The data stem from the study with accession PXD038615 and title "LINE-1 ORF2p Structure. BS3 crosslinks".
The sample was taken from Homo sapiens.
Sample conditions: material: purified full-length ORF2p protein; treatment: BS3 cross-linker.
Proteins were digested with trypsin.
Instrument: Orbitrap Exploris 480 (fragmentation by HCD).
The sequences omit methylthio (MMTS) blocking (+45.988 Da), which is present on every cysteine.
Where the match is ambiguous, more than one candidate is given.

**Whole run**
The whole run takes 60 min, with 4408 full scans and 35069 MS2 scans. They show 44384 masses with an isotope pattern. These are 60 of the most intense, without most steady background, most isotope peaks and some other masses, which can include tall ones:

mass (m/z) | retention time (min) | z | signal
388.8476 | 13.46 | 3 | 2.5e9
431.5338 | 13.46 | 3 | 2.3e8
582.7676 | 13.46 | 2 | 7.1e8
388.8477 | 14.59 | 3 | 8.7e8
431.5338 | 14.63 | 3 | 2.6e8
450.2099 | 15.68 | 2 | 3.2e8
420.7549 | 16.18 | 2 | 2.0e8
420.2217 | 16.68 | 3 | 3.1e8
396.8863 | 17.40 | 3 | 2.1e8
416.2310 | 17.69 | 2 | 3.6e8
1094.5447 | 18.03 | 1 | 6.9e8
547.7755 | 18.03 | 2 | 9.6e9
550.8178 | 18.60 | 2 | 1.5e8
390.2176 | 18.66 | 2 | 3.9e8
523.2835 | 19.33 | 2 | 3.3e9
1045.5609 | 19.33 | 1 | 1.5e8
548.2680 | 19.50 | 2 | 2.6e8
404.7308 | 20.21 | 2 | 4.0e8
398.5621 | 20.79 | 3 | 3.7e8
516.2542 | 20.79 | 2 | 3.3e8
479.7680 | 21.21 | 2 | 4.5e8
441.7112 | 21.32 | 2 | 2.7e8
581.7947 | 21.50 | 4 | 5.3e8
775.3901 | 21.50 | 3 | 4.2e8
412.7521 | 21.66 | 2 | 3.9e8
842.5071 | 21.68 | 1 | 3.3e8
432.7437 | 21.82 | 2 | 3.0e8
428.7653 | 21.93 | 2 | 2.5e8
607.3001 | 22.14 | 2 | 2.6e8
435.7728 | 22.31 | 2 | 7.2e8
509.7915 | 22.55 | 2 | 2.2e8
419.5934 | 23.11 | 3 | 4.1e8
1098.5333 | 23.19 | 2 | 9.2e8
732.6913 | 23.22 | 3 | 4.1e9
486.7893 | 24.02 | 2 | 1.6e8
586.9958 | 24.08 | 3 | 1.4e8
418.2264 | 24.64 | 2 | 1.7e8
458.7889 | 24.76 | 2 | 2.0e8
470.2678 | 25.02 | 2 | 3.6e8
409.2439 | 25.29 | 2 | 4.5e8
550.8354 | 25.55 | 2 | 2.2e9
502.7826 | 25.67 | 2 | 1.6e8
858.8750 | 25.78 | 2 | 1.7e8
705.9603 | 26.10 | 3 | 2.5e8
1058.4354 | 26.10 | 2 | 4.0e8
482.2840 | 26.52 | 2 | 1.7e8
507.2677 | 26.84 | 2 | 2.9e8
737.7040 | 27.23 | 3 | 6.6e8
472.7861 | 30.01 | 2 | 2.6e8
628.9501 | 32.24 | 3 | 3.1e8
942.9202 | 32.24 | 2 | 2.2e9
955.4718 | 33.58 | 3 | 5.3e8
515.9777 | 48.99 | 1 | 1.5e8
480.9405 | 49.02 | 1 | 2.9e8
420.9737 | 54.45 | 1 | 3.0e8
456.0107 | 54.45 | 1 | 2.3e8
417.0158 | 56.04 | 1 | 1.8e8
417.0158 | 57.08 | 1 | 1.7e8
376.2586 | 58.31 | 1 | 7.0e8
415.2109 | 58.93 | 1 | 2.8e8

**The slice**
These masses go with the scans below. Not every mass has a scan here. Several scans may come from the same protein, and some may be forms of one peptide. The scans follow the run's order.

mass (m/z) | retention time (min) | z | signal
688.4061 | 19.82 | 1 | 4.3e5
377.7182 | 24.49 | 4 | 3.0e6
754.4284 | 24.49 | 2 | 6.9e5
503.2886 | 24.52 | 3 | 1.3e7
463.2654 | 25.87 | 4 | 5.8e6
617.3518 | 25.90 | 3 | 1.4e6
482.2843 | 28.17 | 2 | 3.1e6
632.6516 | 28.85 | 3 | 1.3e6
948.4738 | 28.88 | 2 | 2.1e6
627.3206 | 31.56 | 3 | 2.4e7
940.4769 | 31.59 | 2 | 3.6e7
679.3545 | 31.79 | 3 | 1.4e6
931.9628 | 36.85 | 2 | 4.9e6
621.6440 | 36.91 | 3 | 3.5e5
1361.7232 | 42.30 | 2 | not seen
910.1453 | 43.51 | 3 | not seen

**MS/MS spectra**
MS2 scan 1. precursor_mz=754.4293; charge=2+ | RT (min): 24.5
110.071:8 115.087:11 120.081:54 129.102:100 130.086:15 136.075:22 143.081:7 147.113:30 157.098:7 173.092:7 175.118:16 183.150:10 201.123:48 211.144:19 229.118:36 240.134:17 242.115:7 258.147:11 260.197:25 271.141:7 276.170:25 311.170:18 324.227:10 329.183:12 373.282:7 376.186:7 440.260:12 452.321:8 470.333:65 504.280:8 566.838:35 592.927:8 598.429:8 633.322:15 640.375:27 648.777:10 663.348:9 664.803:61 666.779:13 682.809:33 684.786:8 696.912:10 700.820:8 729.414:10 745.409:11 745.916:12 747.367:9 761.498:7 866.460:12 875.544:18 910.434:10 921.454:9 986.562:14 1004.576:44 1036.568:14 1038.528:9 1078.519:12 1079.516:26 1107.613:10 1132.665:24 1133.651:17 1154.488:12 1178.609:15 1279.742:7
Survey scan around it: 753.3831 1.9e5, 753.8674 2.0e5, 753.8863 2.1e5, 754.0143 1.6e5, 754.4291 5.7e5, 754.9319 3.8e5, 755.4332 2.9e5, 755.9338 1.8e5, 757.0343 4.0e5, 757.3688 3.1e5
Candidates: {"DLFKENYKPLLK": "very strong"}
Protein: LINE-1 retrotransposable element ORF2 protein (O00370)
Peak assignments:
147.113: y1
260.197: y2
373.282: y3
470.333: y4
598.429: y5
761.498: y6
875.544: y7
1004.576: y8
1132.665: y9
566.838: y9²⁺
1279.742: y10
640.375: y10²⁺
696.912: y11²⁺
229.118: b2
376.186: b3
504.280: b4
633.322: b5
747.367: b6
910.434: b7
1038.528: b8
129.102: y1-H2O
130.086: y1-NH3
452.321: y4-H2O
986.562: y8-H2O
201.123: a2
745.916: precursor-NH3²⁺
183.150: internal PL-CO
211.144: internal PL
240.134: internal KE-H2O
258.147: internal KE
276.170: internal FK
324.227: internal PLL
120.081: immonium F
136.075: immonium Y

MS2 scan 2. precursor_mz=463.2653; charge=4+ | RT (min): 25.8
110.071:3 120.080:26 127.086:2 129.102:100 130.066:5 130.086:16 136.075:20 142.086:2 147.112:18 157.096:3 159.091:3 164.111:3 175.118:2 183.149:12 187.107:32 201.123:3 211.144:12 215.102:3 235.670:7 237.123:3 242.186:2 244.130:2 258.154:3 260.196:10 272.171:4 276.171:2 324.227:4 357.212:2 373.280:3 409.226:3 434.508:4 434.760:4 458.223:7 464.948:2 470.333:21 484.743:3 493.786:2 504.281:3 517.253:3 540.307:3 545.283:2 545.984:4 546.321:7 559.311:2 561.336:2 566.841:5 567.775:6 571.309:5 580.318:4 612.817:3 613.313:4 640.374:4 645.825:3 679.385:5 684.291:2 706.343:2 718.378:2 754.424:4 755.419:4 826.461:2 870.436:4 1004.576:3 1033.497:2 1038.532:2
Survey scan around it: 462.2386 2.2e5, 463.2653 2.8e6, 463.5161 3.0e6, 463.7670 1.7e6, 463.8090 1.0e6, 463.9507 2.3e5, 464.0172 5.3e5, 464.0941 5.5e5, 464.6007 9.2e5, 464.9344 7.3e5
Compared with scan 1, this peptide measures about 342.19 Da heavier. Shared peaks include scan 1's y1, y2, y3, y4, y8, y9²⁺ and y10²⁺. Moved by the same mass: scan 1's b2 to 571.309 (b5 here), b3 to 718.378 (b6 here).
Candidates: {"DVKDLFKENYKPLLK": "very strong"}
Protein: LINE-1 retrotransposable element ORF2 protein (O00370)
Peak assignments:
147.112: y1
260.196: y2
373.280: y3
470.333: y4
235.670: y4²⁺
1004.576: y8
566.841: y9²⁺
640.374: y10²⁺
464.948: y11³⁺
754.424: y12²⁺
545.984: y13³⁺
434.508: y14⁴⁺
215.102: b2
458.223: b4
571.309: b5
718.378: b6
545.283: b9²⁺
129.102: y1-H2O
130.086: y1-NH3
242.186: y2-H2O
493.786: y8-H2O²⁺
187.107: a2
183.149: internal PL-CO
211.144: internal PL
244.130: internal KD
276.171: internal FK
324.227: internal PLL
357.212: internal KDL
504.281: internal KDLF
120.080: immonium F
136.075: immonium Y
434.760: y14⁴⁺ 13C
546.321: y13³⁺ 13C

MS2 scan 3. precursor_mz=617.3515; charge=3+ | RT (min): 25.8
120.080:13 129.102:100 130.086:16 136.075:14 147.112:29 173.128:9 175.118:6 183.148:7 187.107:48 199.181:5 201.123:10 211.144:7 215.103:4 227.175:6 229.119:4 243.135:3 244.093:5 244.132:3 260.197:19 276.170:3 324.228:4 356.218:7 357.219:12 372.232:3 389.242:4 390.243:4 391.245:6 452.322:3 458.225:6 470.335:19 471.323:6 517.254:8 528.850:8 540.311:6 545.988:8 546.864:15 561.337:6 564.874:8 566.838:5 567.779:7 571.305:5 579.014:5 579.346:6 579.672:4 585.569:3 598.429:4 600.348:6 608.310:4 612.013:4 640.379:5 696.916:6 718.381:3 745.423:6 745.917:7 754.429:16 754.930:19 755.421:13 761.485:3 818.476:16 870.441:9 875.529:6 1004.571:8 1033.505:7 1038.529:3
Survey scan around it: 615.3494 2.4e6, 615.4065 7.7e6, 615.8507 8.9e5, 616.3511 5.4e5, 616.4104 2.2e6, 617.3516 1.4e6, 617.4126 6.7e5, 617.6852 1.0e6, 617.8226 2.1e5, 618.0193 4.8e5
The same neutral mass as scan 2, in a different charge state and at about the same time. Shared peaks include scan 2's y1, y2, y4, y8, y9²⁺, y10²⁺, y12²⁺ and y13³⁺.
Candidates: {"DVKDLFKENYKPLLK": "very strong"}
Protein: LINE-1 retrotransposable element ORF2 protein (O00370)
Peak assignments:
147.112: y1
260.197: y2
470.335: y4
598.429: y5
761.485: y6
875.529: y7
1004.571: y8
566.838: y9²⁺
640.379: y10²⁺
696.916: y11²⁺
754.429: y12²⁺
818.476: y13²⁺
545.988: y13³⁺
579.014: y14³⁺
215.103: b2
458.225: b4
571.305: b5
718.381: b6
129.102: y1-H2O
130.086: y1-NH3
452.322: y4-H2O
745.423: y12-H2O²⁺
745.917: y12-NH3²⁺
187.107: a2
183.148: internal PL-CO
199.181: internal LL-CO
201.123: internal DL-CO
211.144: internal PL
227.175: internal LL
229.119: internal DL
244.093: internal EN
276.170: internal FK
324.228: internal PLL
120.080: immonium F
136.075: immonium Y
579.346: y14³⁺ 13C
754.930: y12²⁺ 13C

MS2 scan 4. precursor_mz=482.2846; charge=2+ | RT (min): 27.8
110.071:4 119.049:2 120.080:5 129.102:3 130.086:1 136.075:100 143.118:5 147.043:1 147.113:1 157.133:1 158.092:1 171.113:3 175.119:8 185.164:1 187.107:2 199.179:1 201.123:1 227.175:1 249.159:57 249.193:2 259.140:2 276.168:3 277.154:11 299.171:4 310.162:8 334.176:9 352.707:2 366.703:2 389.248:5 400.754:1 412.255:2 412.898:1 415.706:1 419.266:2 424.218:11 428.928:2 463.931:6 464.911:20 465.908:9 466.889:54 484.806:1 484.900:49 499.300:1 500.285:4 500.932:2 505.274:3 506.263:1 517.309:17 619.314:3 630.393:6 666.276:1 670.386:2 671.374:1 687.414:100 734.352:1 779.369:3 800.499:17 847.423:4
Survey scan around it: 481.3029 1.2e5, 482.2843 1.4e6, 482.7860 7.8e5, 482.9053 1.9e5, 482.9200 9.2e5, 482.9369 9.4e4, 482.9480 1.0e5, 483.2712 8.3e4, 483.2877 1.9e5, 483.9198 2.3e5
Candidates: {"YLGIQLTR": "very strong"}
Protein: LINE-1 retrotransposable element ORF2 protein (O00370)
Peak assignments:
175.119: y1
276.168: y2
389.248: y3
517.309: y4
630.393: y5
687.414: y6
800.499: y7
400.754: y7²⁺
277.154: b2
334.176: b3
158.092: y1-NH3
499.300: y4-H2O
500.285: y4-NH3
670.386: b6-H2O
671.374: b6-NH3
249.159: a2
143.118: internal LG-CO
171.113: internal LG
299.171: internal GIQ
412.255: internal LGIQ
136.075: immonium Y

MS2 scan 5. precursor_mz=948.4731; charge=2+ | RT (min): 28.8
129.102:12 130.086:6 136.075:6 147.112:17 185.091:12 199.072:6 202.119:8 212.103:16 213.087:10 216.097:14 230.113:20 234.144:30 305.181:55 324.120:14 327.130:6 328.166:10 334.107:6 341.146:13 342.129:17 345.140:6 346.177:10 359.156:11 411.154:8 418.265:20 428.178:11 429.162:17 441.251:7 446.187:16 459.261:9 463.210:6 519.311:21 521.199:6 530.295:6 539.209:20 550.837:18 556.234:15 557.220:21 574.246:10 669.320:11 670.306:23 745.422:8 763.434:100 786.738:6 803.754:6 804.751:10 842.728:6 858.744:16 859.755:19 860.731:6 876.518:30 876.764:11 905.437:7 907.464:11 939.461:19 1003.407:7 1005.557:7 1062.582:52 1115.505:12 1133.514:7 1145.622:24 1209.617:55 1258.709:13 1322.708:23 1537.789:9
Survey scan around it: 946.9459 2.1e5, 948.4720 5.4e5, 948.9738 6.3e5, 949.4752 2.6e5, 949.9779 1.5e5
Candidates: {"QTESQIM(ox)GELPFTIASK": "very strong"}
Protein: LINE-1 retrotransposable element ORF2 protein (O00370)
Peak assignments:
147.112: y1
234.144: y2
305.181: y3
418.265: y4
519.311: y5
763.434: y7
876.518: y8
1005.557: y9
1062.582: y10
1209.617: y11
1322.708: y12
1537.789: y14
230.113: b2
359.156: b3
446.187: b4
574.246: b5
1133.514: b10
129.102: y1-H2O
130.086: y1-NH3
745.422: y7-H2O
1145.622: y11-CH4SO
1258.709: y12-CH4SO
212.103: b2-H2O
213.087: b2-NH3
341.146: b3-H2O
342.129: b3-NH3
428.178: b4-H2O
429.162: b4-NH3
556.234: b5-H2O
557.220: b5-NH3
669.320: b6-H2O
670.306: b6-NH3
1003.407: b9-NH3
1115.505: b10-H2O
202.119: a2
939.461: precursor-H2O²⁺
216.097: internal SQ
327.130: internal ESQ-H2O
328.166: internal PFT-H2O
334.107: internal M(ox)GE
345.140: internal ESQ
346.177: internal PFT
459.261: internal LPFT
530.295: internal PFTIA

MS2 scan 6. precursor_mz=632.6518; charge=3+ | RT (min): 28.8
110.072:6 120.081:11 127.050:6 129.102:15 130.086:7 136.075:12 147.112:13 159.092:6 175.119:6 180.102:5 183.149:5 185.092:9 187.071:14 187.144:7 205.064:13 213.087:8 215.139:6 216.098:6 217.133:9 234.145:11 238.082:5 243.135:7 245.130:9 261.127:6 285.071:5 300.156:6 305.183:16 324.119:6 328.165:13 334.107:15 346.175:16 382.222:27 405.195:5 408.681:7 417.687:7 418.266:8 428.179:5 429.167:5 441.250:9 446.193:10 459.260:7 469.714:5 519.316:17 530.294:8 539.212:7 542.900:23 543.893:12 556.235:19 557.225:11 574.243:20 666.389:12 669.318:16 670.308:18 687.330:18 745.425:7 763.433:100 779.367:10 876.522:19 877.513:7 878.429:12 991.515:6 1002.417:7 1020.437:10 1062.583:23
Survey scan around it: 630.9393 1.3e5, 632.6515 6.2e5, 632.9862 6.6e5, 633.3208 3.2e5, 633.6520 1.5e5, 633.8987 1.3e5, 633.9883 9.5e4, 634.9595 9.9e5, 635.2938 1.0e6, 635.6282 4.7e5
Same neutral mass as scan 5, in a different charge state and at about the same time. Shared peaks include that scan's y1, y2, y3, y4, y5, y7, y8 and y10.
Candidates: {"QTESQIM(ox)GELPFTIASK": "very strong"}
Protein: LINE-1 retrotransposable element ORF2 protein (O00370)
Peak assignments:
147.112: y1
234.145: y2
305.183: y3
418.266: y4
519.316: y5
666.389: y6
763.433: y7
382.222: y7²⁺
876.522: y8
1062.583: y10
446.193: b4
574.243: b5
687.330: b6
1020.437: b9
129.102: y1-H2O
130.086: y1-NH3
745.425: y7-H2O
213.087: b2-NH3
428.179: b4-H2O
429.167: b4-NH3
556.235: b5-H2O
557.225: b5-NH3
669.318: b6-H2O
670.308: b6-NH3
1002.417: b9-H2O
187.071: internal GE
187.144: internal TI-CO
205.064: internal M(ox)G
215.139: internal TI
216.098: internal SQ
217.133: internal PF-CO
243.135: internal EL
245.130: internal PF
261.127: internal IM(ox)
300.156: internal GEL
328.165: internal PFT-H2O
334.107: internal M(ox)GE
346.175: internal PFT
459.260: internal LPFT
530.294: internal PFTIA
120.081: immonium F

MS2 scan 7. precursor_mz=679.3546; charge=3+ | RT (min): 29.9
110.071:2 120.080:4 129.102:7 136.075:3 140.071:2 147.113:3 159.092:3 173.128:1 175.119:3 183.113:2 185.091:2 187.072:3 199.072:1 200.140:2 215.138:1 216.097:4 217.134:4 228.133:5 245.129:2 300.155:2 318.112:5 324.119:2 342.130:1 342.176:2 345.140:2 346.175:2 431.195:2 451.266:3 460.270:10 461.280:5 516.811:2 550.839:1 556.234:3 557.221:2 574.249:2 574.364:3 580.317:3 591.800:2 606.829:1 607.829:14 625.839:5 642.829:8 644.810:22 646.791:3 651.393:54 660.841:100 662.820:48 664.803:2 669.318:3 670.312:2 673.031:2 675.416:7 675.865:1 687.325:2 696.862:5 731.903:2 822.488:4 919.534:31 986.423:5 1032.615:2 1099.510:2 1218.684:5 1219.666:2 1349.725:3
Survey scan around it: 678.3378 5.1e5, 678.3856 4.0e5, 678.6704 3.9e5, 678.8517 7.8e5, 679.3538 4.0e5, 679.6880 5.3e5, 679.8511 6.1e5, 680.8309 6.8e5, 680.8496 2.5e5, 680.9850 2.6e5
Candidates: {"QTESQIMGELPFTIASKR": "very strong"}
Protein: LINE-1 retrotransposable element ORF2 protein (O00370)
Peak assignments:
175.119: y1
461.280: y4
574.364: y5
675.416: y6
822.488: y7
919.534: y8
460.270: y8²⁺
1032.615: y9
516.811: y9²⁺
1218.684: y11
1349.725: y12
731.903: y13²⁺
574.249: b5
687.325: b6
451.266: y8-H2O²⁺
342.130: b3-NH3
556.234: b5-H2O
557.221: b5-NH3
669.318: b6-H2O
670.312: b6-NH3
986.423: b9-H2O
1099.510: b10-H2O
300.155: internal GEL
318.112: internal MGE
345.140: internal ESQ
346.175: internal PFT
431.195: internal IMGE
120.080: immonium F

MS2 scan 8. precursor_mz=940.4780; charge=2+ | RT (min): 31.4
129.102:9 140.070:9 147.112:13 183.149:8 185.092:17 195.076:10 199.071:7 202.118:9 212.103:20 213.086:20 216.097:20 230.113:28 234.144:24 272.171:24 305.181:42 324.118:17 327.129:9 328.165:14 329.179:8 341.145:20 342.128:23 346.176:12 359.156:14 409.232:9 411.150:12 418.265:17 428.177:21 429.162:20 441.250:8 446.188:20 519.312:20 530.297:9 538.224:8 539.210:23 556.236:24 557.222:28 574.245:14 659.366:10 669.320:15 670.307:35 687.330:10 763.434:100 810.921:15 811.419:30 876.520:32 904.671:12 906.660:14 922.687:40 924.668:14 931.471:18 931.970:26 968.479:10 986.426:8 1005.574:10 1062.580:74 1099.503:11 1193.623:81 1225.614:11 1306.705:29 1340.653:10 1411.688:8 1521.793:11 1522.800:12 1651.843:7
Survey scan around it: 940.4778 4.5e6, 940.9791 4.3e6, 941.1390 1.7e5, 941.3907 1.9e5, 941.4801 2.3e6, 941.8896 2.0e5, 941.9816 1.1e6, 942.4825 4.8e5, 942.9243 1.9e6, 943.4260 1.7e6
Compared with scan 5, the neutral mass is about 15.99 Da lighter. Recurring here: scan 5's y1, y2, y3, y4, y5, y7, y8 and y10. Moved by the same mass: scan 5's y11 to 1193.623, y12 to 1306.705, y14 to 1521.793.
Candidates: {"QTESQIMGELPFTIASK": "very strong"}
Protein: LINE-1 retrotransposable element ORF2 protein (O00370)
Peak assignments:
147.112: y1
234.144: y2
305.181: y3
418.265: y4
519.312: y5
763.434: y7
876.520: y8
1062.580: y10
1193.623: y11
1306.705: y12
1521.793: y14
230.113: b2
359.156: b3
446.188: b4
574.245: b5
687.330: b6
129.102: y1-H2O
212.103: b2-H2O
213.086: b2-NH3
341.145: b3-H2O
342.128: b3-NH3
428.177: b4-H2O
429.162: b4-NH3
556.236: b5-H2O
557.222: b5-NH3
669.320: b6-H2O
670.307: b6-NH3
986.426: b9-H2O
1099.503: b10-H2O
202.118: a2
931.471: precursor-H2O²⁺
931.970: precursor-NH3²⁺
216.097: internal SQ
328.165: internal PFT-H2O
329.179: internal SQI
346.176: internal PFT
530.297: internal PFTIA
1522.800: y14 13C

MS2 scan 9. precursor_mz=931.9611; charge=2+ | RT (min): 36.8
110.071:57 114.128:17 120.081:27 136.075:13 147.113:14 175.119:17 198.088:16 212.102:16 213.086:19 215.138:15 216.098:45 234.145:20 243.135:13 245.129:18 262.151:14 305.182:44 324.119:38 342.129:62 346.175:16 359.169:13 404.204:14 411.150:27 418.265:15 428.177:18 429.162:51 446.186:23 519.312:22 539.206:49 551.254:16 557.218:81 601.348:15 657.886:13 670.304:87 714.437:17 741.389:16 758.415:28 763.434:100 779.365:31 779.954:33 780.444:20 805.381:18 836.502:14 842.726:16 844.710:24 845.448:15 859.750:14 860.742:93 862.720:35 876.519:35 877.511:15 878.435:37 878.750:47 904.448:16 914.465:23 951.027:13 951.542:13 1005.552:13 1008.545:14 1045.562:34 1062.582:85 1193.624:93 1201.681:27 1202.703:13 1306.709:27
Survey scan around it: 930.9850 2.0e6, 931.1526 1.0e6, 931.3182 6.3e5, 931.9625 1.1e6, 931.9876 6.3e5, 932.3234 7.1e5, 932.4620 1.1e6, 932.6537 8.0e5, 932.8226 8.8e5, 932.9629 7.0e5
Against scan 8, this peptide measures about 17.03 Da lighter. The peaks in common include scan 8's y3, y4, y5, y7, y8, y10, y11 and y12. Shifted by that mass: that scan's b2 to 213.086, b3 to 342.129, b4 to 429.162, b5 to 557.218, b6 to 670.304.
Candidates: {"(pyro)-QTESQIMGELPFTIASK": "very strong"}
Protein: LINE-1 retrotransposable element ORF2 protein (O00370)
Peak assignments:
147.113: y1
234.145: y2
305.182: y3
418.265: y4
519.312: y5
763.434: y7
876.519: y8
1005.552: y9
1062.582: y10
1193.624: y11
1306.709: y12
213.086: b2
342.129: b3
429.162: b4
557.218: b5
670.304: b6
1045.562: y10-NH3
324.119: b3-H2O
411.150: b4-H2O
539.206: b5-H2O
198.088: internal SQ-H2O
215.138: internal TI
216.098: internal SQ
243.135: internal EL
245.129: internal IM
346.175: internal PFT
446.186: internal TESQ
120.081: immonium F

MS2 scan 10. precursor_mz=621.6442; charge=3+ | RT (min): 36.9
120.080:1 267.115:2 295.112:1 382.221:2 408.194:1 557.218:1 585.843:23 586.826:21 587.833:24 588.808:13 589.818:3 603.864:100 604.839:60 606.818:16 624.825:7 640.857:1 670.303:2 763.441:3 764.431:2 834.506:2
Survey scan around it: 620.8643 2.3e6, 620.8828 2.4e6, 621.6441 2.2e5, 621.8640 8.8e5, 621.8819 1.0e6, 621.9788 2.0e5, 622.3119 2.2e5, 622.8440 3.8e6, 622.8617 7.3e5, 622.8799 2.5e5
Same neutral mass as scan 9, in a different charge state and at about the same time. Shared peaks include that scan's b5, b6 and y7.
Candidates: {"(pyro)-QTESQIMGELPFTIASK": "weak"}
Protein: LINE-1 retrotransposable element ORF2 protein (O00370), if the peptide is right
Peak assignments:
763.441: y7
382.221: y7²⁺
557.218: b5
670.303: b6
588.808: y11-NH3²⁺
120.080: immonium F

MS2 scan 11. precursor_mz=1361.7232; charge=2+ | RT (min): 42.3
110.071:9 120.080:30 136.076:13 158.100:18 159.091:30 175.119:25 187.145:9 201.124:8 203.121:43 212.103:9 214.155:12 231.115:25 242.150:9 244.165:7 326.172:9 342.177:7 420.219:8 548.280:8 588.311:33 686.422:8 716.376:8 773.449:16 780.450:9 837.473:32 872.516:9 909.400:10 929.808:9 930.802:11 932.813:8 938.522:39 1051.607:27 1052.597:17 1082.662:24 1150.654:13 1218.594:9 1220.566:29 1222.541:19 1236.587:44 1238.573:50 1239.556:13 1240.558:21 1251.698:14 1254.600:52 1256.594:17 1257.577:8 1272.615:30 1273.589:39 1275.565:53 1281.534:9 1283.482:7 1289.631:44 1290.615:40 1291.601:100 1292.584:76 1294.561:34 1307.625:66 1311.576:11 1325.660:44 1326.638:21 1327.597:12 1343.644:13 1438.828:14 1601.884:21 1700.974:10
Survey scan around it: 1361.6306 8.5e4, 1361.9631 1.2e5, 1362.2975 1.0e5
Candidates: {"LSLFADDM(ox)IVYLENPIVSAQNLLK": "strong"}
Protein: LINE-1 retrotransposable element ORF2 protein (O00370)
Peak assignments:
686.422: y6
773.449: y7
872.516: y8
1082.662: y10
1438.828: y13
1601.884: y14
1700.974: y15
201.124: b2
909.400: b8
120.080: immonium F
136.076: immonium Y

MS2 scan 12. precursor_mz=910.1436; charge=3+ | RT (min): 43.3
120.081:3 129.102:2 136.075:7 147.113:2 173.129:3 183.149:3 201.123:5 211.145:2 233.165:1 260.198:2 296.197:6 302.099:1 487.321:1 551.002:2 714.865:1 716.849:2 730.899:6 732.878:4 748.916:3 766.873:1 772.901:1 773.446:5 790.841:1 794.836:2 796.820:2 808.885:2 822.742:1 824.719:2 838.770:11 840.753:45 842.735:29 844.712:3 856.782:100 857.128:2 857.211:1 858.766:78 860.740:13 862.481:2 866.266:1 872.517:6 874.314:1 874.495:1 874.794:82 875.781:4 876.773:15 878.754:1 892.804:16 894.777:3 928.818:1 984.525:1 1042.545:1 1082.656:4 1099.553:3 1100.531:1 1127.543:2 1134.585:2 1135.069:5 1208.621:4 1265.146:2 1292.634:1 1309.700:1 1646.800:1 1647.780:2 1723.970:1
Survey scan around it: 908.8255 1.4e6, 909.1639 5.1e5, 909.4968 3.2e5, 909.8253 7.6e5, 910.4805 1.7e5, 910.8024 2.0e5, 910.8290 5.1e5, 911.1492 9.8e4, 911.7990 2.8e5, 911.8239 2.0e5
Candidates: {"LSLFADDMIVYLENPIVSAQNLLK, carrying a sodium ion in place of a proton (+21.982 Da) at an undetermined site": "weak"}
Protein: LINE-1 retrotransposable element ORF2 protein (O00370), if the peptide is right
Peak assignments:
147.113: y1
260.198: y2
487.321: y4
773.446: y7
872.517: y8
1082.656: y10
730.899: y13²⁺
1134.585: y20²⁺
201.123: b2
1646.800: b14
129.102: y1-H2O
296.197: b3-H2O
173.129: a2
120.081: immonium F
136.075: immonium Y

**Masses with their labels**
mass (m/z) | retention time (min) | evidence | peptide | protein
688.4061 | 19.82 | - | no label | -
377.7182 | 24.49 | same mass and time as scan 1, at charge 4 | DLFKENYKPLLK | LINE-1 retrotransposable element ORF2 protein (O00370)
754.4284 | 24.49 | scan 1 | DLFKENYKPLLK | LINE-1 retrotransposable element ORF2 protein (O00370)
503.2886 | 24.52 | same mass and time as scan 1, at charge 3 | DLFKENYKPLLK | LINE-1 retrotransposable element ORF2 protein (O00370)
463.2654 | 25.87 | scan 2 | DVKDLFKENYKPLLK | LINE-1 retrotransposable element ORF2 protein (O00370)
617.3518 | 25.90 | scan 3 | DVKDLFKENYKPLLK | LINE-1 retrotransposable element ORF2 protein (O00370)
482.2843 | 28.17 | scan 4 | YLGIQLTR | LINE-1 retrotransposable element ORF2 protein (O00370)
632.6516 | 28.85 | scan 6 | QTESQIM(ox)GELPFTIASK | LINE-1 retrotransposable element ORF2 protein (O00370)
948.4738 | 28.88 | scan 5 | QTESQIM(ox)GELPFTIASK | LINE-1 retrotransposable element ORF2 protein (O00370)
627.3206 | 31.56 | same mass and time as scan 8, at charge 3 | QTESQIMGELPFTIASK | LINE-1 retrotransposable element ORF2 protein (O00370)
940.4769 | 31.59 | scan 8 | QTESQIMGELPFTIASK | LINE-1 retrotransposable element ORF2 protein (O00370)
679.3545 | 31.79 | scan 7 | QTESQIMGELPFTIASKR | LINE-1 retrotransposable element ORF2 protein (O00370)
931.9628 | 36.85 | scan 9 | (pyro)-QTESQIMGELPFTIASK | LINE-1 retrotransposable element ORF2 protein (O00370)
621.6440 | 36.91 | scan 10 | (pyro)-QTESQIMGELPFTIASK (uncertain) | LINE-1 retrotransposable element ORF2 protein (O00370), if the peptide is right
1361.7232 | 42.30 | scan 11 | LSLFADDM(ox)IVYLENPIVSAQNLLK | LINE-1 retrotransposable element ORF2 protein (O00370)
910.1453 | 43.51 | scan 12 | LSLFADDMIVYLENPIVSAQNLLK and a sodium ion in place of a proton (+21.982 Da), position not fixed by the fragments (only a guess) | LINE-1 retrotransposable element ORF2 protein (O00370), if the peptide is right

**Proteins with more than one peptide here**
- Scans 1, 2, 3, 4, 5, 6, 7, 8, 9 and 11: 6 peptides of LINE-1 retrotransposable element ORF2 protein (O00370). These scans cover residues 697-720, 748-765 and 768-790 of its 1275 residues. Scans 10 and 12 may belong here too.